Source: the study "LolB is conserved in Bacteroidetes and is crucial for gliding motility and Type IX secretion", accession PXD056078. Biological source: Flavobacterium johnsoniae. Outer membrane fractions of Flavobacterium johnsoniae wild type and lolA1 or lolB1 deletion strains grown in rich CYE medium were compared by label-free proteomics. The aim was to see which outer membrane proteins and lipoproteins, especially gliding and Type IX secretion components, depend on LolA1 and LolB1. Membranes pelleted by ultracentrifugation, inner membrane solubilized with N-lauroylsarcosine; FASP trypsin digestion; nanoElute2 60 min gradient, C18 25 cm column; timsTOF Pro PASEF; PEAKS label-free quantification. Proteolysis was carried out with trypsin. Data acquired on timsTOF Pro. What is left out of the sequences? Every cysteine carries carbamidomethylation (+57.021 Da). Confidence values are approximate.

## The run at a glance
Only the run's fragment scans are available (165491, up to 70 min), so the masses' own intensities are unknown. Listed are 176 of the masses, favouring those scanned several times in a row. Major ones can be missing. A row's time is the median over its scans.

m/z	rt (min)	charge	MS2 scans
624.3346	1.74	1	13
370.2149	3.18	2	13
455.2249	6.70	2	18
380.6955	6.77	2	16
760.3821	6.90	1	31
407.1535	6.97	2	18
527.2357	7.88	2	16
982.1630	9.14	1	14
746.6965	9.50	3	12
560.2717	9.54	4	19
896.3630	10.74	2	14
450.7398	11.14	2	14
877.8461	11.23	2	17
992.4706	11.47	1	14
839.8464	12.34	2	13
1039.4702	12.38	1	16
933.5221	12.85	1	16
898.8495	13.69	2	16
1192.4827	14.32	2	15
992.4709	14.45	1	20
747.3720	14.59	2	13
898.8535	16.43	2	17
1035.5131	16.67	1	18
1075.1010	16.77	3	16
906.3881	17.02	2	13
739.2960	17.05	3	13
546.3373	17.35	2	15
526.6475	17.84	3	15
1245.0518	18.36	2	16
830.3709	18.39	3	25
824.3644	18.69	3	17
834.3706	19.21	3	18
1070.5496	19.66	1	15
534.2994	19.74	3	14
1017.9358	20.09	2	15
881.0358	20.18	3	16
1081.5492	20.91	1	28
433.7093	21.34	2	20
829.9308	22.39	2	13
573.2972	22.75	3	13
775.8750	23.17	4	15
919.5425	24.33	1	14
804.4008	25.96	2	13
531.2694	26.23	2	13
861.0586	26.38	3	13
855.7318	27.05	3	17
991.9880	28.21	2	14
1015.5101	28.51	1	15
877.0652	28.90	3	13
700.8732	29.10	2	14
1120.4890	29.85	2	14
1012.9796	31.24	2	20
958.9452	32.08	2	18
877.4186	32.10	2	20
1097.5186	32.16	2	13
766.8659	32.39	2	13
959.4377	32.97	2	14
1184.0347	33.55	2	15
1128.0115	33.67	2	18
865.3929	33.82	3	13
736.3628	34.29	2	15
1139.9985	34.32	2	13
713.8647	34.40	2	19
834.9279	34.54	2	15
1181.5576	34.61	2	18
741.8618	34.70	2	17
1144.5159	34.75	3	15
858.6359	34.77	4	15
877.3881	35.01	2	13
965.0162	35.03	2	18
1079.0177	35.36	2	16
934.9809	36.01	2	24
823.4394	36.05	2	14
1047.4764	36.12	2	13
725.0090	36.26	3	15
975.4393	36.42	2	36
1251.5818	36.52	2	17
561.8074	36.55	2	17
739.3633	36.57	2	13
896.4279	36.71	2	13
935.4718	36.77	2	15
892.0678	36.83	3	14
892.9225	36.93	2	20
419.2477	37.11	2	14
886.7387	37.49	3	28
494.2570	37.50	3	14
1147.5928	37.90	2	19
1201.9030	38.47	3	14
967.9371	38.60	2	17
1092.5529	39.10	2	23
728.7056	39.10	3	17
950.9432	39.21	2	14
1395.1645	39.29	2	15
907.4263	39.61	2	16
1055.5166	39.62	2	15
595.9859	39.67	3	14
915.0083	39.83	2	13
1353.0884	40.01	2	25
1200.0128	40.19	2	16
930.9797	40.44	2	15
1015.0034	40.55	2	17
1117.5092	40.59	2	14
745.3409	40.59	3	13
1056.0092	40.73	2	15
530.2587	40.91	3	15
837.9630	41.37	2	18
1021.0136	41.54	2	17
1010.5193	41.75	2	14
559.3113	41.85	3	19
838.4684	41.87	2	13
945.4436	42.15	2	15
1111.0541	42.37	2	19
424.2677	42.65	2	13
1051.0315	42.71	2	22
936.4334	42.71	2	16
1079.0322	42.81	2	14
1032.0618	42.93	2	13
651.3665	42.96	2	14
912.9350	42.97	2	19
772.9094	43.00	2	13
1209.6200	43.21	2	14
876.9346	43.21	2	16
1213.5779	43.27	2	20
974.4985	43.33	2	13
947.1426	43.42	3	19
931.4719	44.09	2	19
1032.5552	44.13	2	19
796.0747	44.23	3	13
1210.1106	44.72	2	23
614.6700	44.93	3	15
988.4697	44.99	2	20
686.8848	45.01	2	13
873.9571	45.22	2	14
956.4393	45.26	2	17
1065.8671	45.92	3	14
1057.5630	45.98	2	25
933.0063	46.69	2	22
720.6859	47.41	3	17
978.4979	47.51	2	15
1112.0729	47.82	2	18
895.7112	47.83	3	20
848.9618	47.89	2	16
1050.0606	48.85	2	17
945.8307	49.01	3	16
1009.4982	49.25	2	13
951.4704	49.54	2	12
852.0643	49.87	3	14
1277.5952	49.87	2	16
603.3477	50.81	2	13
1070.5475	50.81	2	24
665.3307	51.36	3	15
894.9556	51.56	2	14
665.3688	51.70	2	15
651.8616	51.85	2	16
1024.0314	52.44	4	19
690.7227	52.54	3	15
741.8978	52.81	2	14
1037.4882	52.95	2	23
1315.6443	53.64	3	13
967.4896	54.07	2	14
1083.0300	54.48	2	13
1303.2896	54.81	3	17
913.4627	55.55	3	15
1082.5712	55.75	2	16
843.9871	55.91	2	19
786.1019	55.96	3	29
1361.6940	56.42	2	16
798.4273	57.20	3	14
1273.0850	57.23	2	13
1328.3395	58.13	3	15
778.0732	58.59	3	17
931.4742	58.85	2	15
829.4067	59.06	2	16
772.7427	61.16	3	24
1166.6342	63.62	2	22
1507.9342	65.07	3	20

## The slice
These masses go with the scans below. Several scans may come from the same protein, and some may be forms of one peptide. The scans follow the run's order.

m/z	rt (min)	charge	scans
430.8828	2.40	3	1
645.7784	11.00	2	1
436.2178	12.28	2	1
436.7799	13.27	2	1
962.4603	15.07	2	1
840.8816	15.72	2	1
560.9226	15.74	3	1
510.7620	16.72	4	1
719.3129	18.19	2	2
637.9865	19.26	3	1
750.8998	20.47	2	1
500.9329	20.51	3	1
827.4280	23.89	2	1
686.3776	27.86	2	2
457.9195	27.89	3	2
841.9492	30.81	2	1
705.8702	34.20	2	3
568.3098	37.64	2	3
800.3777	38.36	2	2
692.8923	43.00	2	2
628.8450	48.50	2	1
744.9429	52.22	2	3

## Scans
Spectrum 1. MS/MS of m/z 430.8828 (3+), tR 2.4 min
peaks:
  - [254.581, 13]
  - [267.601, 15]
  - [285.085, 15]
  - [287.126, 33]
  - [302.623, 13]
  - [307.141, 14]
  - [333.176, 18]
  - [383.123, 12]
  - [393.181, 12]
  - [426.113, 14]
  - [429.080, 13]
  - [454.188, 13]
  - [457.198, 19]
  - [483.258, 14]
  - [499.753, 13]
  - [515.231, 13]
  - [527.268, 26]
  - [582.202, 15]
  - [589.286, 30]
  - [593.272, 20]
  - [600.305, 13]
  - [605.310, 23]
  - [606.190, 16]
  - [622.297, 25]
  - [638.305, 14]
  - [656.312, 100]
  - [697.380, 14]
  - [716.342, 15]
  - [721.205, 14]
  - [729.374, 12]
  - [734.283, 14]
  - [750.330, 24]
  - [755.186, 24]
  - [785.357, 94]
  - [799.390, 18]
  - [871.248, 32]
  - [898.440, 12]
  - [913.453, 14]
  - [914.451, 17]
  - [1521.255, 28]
Peaks accounted for:
  393.18 y7++
  527.27 y5
  589.29 y10++
  638.31 y6-H2O
  656.31 y6
  785.36 y7
  913.45 y8
Peptide call: IYTKEEGASHR
Confidence: 90%

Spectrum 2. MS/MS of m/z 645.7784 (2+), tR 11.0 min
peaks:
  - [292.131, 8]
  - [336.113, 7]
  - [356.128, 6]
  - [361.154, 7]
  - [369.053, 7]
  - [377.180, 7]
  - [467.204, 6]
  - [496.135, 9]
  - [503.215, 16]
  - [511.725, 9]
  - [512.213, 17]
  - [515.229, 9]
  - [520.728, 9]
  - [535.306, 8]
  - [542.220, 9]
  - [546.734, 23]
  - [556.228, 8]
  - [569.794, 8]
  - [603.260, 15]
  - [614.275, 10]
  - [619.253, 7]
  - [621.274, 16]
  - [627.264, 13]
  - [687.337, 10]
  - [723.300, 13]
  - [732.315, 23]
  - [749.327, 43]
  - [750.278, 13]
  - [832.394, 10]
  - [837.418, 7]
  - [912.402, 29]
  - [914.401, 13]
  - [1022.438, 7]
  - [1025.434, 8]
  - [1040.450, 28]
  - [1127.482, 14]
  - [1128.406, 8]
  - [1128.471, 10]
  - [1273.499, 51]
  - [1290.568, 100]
Peaks accounted for:
  361.15 b3-H2O
  511.73 y8-H2O++
  512.21 y8-NH3++
  520.73 y8++
  542.22 b4
  603.26 y5-H2O
  621.27 y5
  732.32 y6-NH3
  749.33 y6
  912.40 y7
  1022.44 y8-H2O
  1040.45 y8
  1127.48 y9
Peptide call: YSQYQTDEEK
Confidence: 99%

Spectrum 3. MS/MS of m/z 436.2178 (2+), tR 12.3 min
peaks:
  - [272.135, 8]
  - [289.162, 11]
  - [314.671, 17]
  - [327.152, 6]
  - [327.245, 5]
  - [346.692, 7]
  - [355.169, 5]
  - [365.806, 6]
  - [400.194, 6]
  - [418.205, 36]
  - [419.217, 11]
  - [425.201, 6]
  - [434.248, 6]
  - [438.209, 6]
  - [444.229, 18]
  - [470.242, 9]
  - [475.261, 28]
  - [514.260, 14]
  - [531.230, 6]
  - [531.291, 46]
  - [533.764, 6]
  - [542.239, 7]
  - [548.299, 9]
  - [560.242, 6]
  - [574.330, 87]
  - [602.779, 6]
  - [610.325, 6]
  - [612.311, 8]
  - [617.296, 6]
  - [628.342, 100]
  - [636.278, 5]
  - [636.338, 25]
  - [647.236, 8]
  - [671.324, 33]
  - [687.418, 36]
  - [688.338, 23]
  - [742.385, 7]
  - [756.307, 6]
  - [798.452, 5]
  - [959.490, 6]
Peaks accounted for:
  272.14 y2-NH3
  289.16 y2
  314.67 y5++
  400.19 y3-H2O
  418.21 y3
  514.26 y4-NH3
  531.29 y4
  610.33 y5-H2O
  628.34 y5
  742.39 y6
Peptide call: ENPIENR
Confidence: 99%

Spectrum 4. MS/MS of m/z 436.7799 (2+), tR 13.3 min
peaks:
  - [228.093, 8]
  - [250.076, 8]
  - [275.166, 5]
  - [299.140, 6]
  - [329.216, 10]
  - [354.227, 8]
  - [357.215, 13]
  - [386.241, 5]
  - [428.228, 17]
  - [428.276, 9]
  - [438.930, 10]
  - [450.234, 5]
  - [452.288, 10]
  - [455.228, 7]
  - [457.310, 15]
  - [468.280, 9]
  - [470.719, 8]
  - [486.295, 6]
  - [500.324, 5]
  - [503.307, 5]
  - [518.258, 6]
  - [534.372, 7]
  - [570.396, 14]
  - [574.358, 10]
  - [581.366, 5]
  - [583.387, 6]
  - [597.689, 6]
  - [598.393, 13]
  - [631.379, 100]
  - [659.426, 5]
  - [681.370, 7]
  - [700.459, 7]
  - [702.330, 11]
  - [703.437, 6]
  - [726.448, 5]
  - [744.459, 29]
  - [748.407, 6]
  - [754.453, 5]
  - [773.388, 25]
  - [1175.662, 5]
Peaks accounted for:
  357.22 internal IGSV
  386.24 b4
  428.28 precursor-NH3++
  468.28 b5-NH3
  570.40 a6
  574.36 y5
  581.37 b6-NH3
  598.39 b6
  631.38 y6
  726.45 b7
  744.46 y7
Peptide call: KIGSVIQK
Confidence: 99%

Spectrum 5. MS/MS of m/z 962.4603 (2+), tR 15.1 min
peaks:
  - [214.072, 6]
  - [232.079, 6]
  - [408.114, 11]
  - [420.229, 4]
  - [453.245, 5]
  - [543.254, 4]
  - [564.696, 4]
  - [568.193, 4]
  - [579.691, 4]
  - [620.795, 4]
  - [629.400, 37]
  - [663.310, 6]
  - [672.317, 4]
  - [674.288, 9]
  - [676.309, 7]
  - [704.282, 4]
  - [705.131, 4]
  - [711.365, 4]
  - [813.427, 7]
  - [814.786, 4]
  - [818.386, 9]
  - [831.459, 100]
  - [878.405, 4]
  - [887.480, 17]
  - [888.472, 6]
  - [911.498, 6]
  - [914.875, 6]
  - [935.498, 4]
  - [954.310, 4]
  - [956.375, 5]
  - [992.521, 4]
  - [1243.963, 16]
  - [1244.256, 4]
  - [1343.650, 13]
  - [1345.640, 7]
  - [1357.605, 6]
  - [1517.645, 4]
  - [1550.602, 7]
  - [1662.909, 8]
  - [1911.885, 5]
Peaks accounted for: no assignments
Peptide call: no confident match

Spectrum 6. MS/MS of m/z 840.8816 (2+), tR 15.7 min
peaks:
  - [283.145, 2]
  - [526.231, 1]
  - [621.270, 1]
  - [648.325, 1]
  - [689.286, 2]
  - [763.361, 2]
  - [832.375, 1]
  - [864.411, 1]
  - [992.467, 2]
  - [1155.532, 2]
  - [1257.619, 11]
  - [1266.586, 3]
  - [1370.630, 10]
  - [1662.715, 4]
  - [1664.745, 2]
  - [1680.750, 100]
Peaks accounted for:
  283.15 a2
  526.23 b4
  648.33 y5
  763.36 y6
  832.38 precursor-NH3++
  864.41 y7
  992.47 y8
  1155.53 y9
  1370.63 y11
  1680.75 precursor
Peptide call: FYSQYQTDEEKSR
Confidence: 99%

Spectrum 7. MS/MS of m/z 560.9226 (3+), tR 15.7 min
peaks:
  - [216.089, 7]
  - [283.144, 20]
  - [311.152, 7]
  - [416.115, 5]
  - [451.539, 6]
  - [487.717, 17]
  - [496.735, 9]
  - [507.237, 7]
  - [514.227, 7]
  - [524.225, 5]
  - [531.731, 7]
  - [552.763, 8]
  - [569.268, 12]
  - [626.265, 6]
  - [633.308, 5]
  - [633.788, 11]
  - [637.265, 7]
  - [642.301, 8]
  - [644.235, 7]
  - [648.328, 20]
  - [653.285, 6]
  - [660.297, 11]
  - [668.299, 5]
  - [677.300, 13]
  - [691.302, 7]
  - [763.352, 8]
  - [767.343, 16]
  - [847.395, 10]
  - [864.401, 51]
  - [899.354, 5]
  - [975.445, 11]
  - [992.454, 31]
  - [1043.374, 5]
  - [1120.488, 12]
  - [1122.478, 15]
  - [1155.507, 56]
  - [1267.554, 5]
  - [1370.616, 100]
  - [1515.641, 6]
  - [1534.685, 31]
Same neutral mass as scan 6, at another charge and at about the same time. Recurring here: scan 6's y5, y6, y7, y8, y9 and y11.
Peaks accounted for:
  283.14 a2
  496.74 y8++
  569.27 y9-H2O++
  633.79 y10-NH3++
  642.30 y10++
  648.33 y5
  677.30 y11-NH3++
  763.35 y6
  767.34 y12++
  864.40 y7
  975.45 y8-NH3
  992.45 y8
  1155.51 y9
  1370.62 y11
  1515.64 y12-H2O
Peptide call: FYSQYQTDEEKSR
Confidence: 99%

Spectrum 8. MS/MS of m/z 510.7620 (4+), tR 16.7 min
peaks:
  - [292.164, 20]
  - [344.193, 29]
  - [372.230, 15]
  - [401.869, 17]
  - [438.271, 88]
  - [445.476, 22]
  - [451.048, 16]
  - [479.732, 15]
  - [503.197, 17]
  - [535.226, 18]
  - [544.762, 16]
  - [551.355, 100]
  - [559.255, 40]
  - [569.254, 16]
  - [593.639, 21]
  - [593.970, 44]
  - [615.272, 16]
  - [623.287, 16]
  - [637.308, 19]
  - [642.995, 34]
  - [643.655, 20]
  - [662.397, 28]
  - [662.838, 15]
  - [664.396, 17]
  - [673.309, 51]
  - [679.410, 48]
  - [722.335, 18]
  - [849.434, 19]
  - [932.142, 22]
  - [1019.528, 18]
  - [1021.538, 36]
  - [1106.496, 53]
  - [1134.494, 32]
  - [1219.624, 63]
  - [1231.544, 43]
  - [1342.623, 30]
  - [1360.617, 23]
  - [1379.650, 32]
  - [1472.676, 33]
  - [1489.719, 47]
Peaks accounted for:
  438.27 y3
  551.36 y4
  643.00 y15+++
  662.40 y5-NH3
  679.41 y5
  1134.49 b9
  1472.68 b12-NH3
Peptide call: LMHENKHDELNQLYKK
Confidence: 90%

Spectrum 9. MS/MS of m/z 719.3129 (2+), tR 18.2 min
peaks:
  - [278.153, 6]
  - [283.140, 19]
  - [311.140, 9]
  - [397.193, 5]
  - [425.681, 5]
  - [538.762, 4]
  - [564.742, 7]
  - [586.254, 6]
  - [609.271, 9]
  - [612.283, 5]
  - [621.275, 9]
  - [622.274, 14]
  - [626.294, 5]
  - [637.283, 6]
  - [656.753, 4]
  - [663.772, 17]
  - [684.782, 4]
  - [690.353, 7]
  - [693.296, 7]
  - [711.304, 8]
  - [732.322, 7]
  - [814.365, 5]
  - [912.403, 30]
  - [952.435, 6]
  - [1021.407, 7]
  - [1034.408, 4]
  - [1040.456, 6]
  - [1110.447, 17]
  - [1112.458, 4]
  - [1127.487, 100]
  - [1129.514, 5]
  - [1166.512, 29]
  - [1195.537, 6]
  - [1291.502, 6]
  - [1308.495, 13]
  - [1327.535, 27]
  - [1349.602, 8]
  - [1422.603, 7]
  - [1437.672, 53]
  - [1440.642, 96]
Compared with scan 2, the neutral mass is about 147.07 Da heavier. Recurring here: scan 2's y5, y7, y8 and y9.
Peaks accounted for:
  311.14 b2
  621.28 y5
  912.40 y7
  1040.46 y8
  1127.49 y9
Peptide call: FYSQYQTDEEK
Confidence: 99%

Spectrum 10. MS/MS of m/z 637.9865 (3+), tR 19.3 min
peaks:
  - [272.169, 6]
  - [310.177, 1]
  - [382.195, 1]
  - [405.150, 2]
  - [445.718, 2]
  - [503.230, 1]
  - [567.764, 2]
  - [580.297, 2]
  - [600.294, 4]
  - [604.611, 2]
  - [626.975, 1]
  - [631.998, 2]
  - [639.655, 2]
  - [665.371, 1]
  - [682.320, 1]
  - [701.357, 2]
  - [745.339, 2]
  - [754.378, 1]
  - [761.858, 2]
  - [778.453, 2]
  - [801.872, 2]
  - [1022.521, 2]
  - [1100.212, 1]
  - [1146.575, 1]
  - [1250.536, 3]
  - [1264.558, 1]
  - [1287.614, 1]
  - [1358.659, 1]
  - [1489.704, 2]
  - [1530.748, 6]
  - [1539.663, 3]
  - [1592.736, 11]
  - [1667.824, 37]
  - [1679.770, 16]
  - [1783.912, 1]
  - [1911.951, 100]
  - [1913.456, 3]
Peaks accounted for:
  310.18 y2
  382.20 b3
  445.72 b7++
  503.23 b8++
  567.76 b9++
  580.30 y9++
  600.29 y14+++
  665.37 y5
  701.36 y11++
  745.34 b12++
  778.45 y6
  1022.52 y8
  1489.70 b12
  1530.75 y12
  1667.82 y13
  1911.95 precursor
Peptide call: LMHENKHDELNQLYK
Confidence: 99%

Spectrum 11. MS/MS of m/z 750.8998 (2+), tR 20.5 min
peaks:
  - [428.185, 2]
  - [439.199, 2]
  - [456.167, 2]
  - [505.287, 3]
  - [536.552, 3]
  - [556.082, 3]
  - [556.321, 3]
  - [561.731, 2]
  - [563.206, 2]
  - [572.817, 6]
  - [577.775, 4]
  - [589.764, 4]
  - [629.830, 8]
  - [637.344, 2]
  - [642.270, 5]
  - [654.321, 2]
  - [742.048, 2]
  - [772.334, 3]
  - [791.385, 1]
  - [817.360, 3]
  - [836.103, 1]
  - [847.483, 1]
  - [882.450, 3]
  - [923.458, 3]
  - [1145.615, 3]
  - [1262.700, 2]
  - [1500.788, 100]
Peaks accounted for:
  556.32 y5
  572.82 y10++
  629.83 y11++
  654.32 b6
  817.36 b7
  847.48 y7
  1500.79 precursor
Peptide call: IENPEAYKPNAVR
Confidence: 90%

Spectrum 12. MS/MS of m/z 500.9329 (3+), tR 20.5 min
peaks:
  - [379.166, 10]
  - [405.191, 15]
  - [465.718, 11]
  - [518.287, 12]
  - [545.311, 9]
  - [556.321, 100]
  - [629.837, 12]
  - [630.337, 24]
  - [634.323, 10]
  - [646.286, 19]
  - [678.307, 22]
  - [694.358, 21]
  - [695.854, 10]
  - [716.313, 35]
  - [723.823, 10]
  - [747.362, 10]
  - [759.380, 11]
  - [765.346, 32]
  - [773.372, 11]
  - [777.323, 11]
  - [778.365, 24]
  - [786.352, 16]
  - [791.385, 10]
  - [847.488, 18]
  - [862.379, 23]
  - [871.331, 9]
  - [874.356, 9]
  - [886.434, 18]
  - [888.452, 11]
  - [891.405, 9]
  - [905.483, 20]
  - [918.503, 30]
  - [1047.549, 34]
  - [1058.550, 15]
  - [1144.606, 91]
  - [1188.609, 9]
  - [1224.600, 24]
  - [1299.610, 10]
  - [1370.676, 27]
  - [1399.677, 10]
Same neutral mass as scan 11, at another charge and at about the same time. The peaks in common include that scan's y5, y7 and y11++.
Peaks accounted for:
  556.32 y5
  629.84 y11++
  694.36 y12++
  847.49 y7
  918.50 y8
  1047.55 y9
  1144.61 y10
  1370.68 y12-NH3
Peptide call: IENPEAYKPNAVR
Confidence: 99%

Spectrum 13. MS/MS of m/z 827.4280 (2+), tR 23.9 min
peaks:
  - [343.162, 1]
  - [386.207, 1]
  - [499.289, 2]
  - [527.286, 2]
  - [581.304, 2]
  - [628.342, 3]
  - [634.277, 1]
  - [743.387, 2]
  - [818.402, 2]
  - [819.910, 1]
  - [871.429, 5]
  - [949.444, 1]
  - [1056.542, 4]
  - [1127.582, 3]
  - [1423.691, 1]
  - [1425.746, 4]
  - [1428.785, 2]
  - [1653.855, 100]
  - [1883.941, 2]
Peaks accounted for:
  343.16 b3
  499.29 a5
  527.29 b5
  628.34 y5
  871.43 y7
  1056.54 y9
  1127.58 y10
  1425.75 y13
  1653.86 precursor
Peptide call: IDNALAGKENPIENR
Confidence: 90%

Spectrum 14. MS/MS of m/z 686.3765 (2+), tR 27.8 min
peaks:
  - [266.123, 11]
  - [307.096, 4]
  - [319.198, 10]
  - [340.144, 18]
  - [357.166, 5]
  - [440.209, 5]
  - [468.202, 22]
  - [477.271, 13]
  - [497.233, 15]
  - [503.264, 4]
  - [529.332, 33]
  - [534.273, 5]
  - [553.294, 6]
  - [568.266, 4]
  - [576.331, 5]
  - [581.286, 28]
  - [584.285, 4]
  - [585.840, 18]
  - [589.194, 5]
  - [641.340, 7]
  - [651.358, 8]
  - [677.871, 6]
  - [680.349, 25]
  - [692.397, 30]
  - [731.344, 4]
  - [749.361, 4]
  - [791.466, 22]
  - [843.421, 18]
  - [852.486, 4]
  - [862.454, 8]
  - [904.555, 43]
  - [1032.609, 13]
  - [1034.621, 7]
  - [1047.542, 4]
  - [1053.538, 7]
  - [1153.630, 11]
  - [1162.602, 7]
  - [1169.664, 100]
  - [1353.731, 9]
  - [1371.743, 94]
Peaks accounted for:
  266.12 internal HQ
  319.20 y3
  340.14 b3
  440.21 a4
  468.20 b4
  529.33 y5
  553.29 a5
  576.33 y10-H2O++
  581.29 b5
  677.87 precursor-NH3++
  680.35 b6
  692.40 y6
  791.47 y7
  843.42 b7
  904.56 y8
  1032.61 y9
  1169.66 y10
  1371.74 precursor
Peptide call: AMHQIVYPITAK
Confidence: 99%

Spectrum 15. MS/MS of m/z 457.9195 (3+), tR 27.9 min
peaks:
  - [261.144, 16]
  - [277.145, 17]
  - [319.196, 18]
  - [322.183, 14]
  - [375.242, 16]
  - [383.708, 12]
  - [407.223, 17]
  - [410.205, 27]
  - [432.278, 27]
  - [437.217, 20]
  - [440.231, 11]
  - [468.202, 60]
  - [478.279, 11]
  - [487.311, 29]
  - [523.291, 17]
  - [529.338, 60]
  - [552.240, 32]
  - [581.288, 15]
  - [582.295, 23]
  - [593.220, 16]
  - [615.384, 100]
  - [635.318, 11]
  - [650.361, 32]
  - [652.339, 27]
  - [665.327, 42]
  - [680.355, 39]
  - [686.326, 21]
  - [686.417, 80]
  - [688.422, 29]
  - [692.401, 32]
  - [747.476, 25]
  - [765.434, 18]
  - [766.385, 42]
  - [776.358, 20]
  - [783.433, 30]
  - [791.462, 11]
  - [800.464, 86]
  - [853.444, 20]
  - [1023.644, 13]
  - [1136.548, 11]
Same neutral mass as scan 14, in a different charge state and at about the same time. Recurring here: that scan's b4, b5, b6, y3, y5, y6 and y7.
Peaks accounted for:
  319.20 y3
  432.28 y4
  468.20 b4
  478.28 internal HQIV
  529.34 y5
  581.29 b5
  680.36 b6
  692.40 y6
  791.46 y7
Peptide call: AMHQIVYPITAK
Confidence: 99%

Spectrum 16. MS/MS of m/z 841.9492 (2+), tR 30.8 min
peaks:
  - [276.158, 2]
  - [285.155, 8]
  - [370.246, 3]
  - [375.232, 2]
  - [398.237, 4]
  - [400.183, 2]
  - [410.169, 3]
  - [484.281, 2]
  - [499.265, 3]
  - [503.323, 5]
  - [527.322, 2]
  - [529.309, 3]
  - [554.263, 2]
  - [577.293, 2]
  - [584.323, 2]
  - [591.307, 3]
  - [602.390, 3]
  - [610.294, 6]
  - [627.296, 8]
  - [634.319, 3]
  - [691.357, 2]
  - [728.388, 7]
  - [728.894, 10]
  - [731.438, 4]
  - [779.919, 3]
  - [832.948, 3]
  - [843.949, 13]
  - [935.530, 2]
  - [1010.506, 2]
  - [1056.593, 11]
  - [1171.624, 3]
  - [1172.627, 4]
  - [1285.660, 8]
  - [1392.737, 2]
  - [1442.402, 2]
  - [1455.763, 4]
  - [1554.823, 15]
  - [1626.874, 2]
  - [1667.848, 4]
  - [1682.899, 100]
Peaks accounted for:
  276.16 y2
  285.16 b4
  370.25 a5
  398.24 b5
  400.18 internal GIND
  503.32 y4
  602.39 y5
  610.29 b7-NH3
  634.32 y11-H2O++
  691.36 y12-NH3++
  728.39 y13++
  728.89 y13++ isotope
  731.44 y6
  832.95 precursor-H2O++
  1056.59 y9
  1171.62 y10
  1172.63 y10 isotope
  1285.66 y11
  1455.76 y13
  1554.82 y14
  1682.90 precursor
Peptide call: GAVGINDPDIEVKVEK
Confidence: 75%

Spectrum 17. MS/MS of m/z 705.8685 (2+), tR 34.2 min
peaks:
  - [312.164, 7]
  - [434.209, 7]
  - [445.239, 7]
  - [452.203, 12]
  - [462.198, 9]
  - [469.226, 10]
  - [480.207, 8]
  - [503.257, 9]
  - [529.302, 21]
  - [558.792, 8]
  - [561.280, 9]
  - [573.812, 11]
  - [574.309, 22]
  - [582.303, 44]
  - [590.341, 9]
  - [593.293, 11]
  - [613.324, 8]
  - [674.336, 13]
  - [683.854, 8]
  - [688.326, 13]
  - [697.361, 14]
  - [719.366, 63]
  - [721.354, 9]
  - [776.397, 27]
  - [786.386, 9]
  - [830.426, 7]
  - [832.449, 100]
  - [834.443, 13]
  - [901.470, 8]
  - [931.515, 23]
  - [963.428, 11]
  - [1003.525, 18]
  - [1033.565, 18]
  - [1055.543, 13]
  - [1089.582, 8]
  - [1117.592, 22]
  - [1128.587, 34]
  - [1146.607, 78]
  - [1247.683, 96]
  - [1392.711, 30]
Peaks accounted for:
  452.20 y3-NH3
  462.20 b5-H2O
  469.23 y3
  480.21 b5
  573.81 y10++
  582.30 y4
  719.37 y5
  832.45 y6
  931.52 y7
  1089.58 y9
  1128.59 y10-H2O
  1146.61 y10
Peptide call: YTGGTVLHLYMR
Confidence: 99%

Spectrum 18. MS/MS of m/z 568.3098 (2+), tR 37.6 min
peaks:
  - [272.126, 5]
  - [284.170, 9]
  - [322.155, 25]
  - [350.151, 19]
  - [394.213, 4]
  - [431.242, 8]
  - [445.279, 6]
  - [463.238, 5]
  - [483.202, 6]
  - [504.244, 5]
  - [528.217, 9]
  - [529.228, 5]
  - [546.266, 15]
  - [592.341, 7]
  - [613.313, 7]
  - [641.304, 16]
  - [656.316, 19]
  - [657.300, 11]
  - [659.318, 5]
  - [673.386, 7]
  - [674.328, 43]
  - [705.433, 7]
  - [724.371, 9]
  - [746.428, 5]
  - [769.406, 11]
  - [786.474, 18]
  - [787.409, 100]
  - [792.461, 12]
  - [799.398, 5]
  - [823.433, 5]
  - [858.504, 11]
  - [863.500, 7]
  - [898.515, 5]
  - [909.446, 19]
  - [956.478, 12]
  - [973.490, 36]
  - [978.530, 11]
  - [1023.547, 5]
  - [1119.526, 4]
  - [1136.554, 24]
Peaks accounted for:
  272.13 b3
  445.28 y4
  592.34 y5
  705.43 y6
  792.46 y7
  863.50 y8
  978.53 y9
Peptide call: GVDASIFLQGK isolated at M+1
Confidence: 90%

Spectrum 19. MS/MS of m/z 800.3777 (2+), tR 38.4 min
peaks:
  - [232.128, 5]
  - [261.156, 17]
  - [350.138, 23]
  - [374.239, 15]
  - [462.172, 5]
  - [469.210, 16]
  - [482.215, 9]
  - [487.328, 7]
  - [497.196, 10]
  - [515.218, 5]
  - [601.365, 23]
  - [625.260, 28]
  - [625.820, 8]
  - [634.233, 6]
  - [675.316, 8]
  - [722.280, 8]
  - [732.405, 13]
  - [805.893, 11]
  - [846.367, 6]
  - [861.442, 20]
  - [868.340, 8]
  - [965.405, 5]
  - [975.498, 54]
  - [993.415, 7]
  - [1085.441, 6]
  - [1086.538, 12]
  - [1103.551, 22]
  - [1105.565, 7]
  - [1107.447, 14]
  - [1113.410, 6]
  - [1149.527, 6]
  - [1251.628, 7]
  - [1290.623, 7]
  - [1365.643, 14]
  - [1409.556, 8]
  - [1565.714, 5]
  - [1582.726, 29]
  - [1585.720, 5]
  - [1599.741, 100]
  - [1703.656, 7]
Peaks accounted for:
  261.16 y2
  350.14 b3
  374.24 y3
  469.21 a4
  487.33 y4
  497.20 b4
  601.37 y5
  625.26 b5
  625.82 y10++
  722.28 b6-NH3
  732.41 y6
  861.44 y7
  868.34 b7
  975.50 y8
  1086.54 y9-NH3
  1103.55 y9
  1113.41 b9
  1365.64 y11
  1599.74 precursor
Peptide call: YADFQNEMNLINK
Confidence: 99%

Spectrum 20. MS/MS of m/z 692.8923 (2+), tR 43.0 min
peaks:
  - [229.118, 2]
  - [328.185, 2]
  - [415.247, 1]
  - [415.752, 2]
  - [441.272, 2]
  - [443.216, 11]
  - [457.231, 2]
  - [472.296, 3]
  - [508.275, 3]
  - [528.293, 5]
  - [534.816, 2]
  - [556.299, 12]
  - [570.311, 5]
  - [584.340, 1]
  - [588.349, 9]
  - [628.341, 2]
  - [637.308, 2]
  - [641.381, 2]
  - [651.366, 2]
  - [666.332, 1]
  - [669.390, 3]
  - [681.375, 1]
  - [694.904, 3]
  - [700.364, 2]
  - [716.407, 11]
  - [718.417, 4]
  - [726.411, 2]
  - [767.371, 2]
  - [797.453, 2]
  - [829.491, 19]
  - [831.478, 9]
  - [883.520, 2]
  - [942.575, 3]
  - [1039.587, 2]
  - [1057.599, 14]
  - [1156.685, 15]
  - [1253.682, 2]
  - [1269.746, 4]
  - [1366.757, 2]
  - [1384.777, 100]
Peaks accounted for:
  229.12 b2
  328.19 b3
  415.25 y7++
  441.27 internal LVDI
  443.22 b4
  556.30 b5
  588.35 y5
  651.37 b6-H2O
  669.39 b6
  716.41 y6
  797.45 b7
  829.49 y7
  942.58 y8
  1039.59 y9-H2O
  1057.60 y9
  1156.69 y10
  1269.75 y11
  1384.78 precursor
Peptide call: DLVDILQGEVRK
Confidence: 99%

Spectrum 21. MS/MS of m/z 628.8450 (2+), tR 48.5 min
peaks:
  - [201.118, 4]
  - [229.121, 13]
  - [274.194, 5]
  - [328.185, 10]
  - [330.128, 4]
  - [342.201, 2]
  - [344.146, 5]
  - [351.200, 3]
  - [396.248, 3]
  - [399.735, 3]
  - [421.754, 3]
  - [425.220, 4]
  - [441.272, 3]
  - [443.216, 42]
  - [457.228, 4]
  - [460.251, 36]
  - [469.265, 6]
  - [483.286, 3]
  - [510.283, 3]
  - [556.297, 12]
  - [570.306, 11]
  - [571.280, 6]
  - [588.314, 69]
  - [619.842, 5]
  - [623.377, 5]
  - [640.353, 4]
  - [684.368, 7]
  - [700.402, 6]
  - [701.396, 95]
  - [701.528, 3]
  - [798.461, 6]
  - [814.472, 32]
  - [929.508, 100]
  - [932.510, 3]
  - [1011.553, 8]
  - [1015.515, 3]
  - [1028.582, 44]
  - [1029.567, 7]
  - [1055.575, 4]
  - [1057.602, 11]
Compared with scan 20, the neutral mass is about 128.09 Da lighter. Recurring here: that scan's b2, b3, b4 and b5. Shifted by that mass, divided by the ion's charge: that scan's y5 to 460.25 (y4 here), y6 to 588.31 (y5 here), y7 to 701.40 (y6 here), y7++ to 351.20 (y6++ here), y8 to 814.47 (y7 here).
Peaks accounted for:
  229.12 b2
  328.19 b3
  342.20 y6-H2O++
  351.20 y6++
  441.27 internal LVDI
  443.22 b4
  460.25 y4
  556.30 b5
  570.31 y5-H2O
  571.28 y5-NH3
  588.31 y5
  619.84 precursor-H2O++
  684.37 y6-NH3
  701.40 y6
  814.47 y7
  929.51 y8
  1011.55 y9-NH3
  1028.58 y9
Peptide call: DLVDILQGEVR
Confidence: 99%

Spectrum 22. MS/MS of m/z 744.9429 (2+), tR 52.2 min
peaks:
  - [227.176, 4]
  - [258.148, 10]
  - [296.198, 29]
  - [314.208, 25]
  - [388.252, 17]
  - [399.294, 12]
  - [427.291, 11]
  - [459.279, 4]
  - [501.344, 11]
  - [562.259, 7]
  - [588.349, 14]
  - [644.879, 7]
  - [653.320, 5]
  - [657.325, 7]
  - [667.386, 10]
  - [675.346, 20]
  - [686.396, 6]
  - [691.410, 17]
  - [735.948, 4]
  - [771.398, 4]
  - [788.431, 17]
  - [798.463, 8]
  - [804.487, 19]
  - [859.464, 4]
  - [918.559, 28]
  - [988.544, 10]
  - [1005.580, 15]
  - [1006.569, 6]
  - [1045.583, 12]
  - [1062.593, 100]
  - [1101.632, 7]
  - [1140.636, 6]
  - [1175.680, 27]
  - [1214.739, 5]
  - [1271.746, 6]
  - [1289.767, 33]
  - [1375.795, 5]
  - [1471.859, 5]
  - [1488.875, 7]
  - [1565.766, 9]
Peaks accounted for:
  258.15 y2-H2O
  296.20 b3-H2O
  314.21 b3
  427.29 b4
  588.35 y11++
  644.88 y12++
  735.95 precursor-H2O++
  1062.59 y10
  1175.68 y11
  1271.75 y12-NH3
  1375.80 y13
  1488.88 precursor
Peptide call: LSLISGKINSISEK
Confidence: 70%

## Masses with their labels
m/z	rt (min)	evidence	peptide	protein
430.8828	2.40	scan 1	IYTKEEGASHR	Anaerobic ribonucleoside-triphosphate reductase (A5FCK4)
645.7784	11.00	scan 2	YSQYQTDEEK	Membrane protein involved in the export of O-antigen and teichoic acid (A0A1M5NYG4)
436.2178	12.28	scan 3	ENPIENR	rbfA
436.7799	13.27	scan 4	KIGSVIQK	rbfA
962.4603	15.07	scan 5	unassigned	-
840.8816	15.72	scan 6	FYSQYQTDEEKSR	Membrane protein involved in the export of O-antigen and teichoic acid (A0A1M5NYG4)
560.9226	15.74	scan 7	FYSQYQTDEEKSR	Membrane protein involved in the export of O-antigen and teichoic acid (A0A1M5NYG4)
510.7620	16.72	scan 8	LMHENKHDELNQLYKK	Membrane protein involved in the export of O-antigen and teichoic acid (A0A1M5NYG4)
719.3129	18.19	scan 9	FYSQYQTDEEK	Membrane protein involved in the export of O-antigen and teichoic acid (A0A1M5NYG4)
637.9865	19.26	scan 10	LMHENKHDELNQLYK	Membrane protein involved in the export of O-antigen and teichoic acid (A0A1M5NYG4)
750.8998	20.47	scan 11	IENPEAYKPNAVR	Anaerobic ribonucleoside-triphosphate reductase (A5FCK4)
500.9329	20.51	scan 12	IENPEAYKPNAVR	Anaerobic ribonucleoside-triphosphate reductase (A5FCK4)
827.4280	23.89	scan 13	IDNALAGKENPIENR	rbfA
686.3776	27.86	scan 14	AMHQIVYPITAK	Membrane protein involved in the export of O-antigen and teichoic acid (A0A1M5NYG4)
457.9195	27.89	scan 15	AMHQIVYPITAK	Membrane protein involved in the export of O-antigen and teichoic acid (A0A1M5NYG4)
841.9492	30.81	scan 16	GAVGINDPDIEVKVEK (uncertain)	-
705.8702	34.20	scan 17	YTGGTVLHLYMR	Anaerobic ribonucleoside-triphosphate reductase (A5FCK4)
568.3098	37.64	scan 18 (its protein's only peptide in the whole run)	GVDASIFLQGK isolated at M+1	DUF6249 domain-containing protein (A0A1M5HCP2) (rests on one peptide)
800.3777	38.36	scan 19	YADFQNEMNLINK	Anaerobic ribonucleoside-triphosphate reductase (A5FCK4)
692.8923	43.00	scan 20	DLVDILQGEVRK	rbfA
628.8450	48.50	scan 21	DLVDILQGEVR	rbfA
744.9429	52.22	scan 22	LSLISGKINSISEK (uncertain)	Glycogen debranching protein (A0A1J7CFK3), if the peptide is right

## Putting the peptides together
- Scans 1, 11, 12, 17 and 19: 4 peptides of Anaerobic ribonucleoside-triphosphate reductase (Fjoh_4058, A5FCK4). These scans cover residues 149-159, 321-333, 401-413 and 626-637 of its 707 residues.
- Scans 2, 6, 7, 8, 9, 10, 14 and 15: 6 peptides of Membrane protein involved in the export of O-antigen and teichoic acid (SAMN05444388_105172, A0A1M5NYG4). These scans cover residues 67-79 and 270-297 of its 489 residues.
- Scans 3, 4, 13, 20 and 21: 5 peptides of Ribosome-binding factor A (rbfA, A5FL10). These scans cover residues 8-27 and 107-121 of its 130 residues.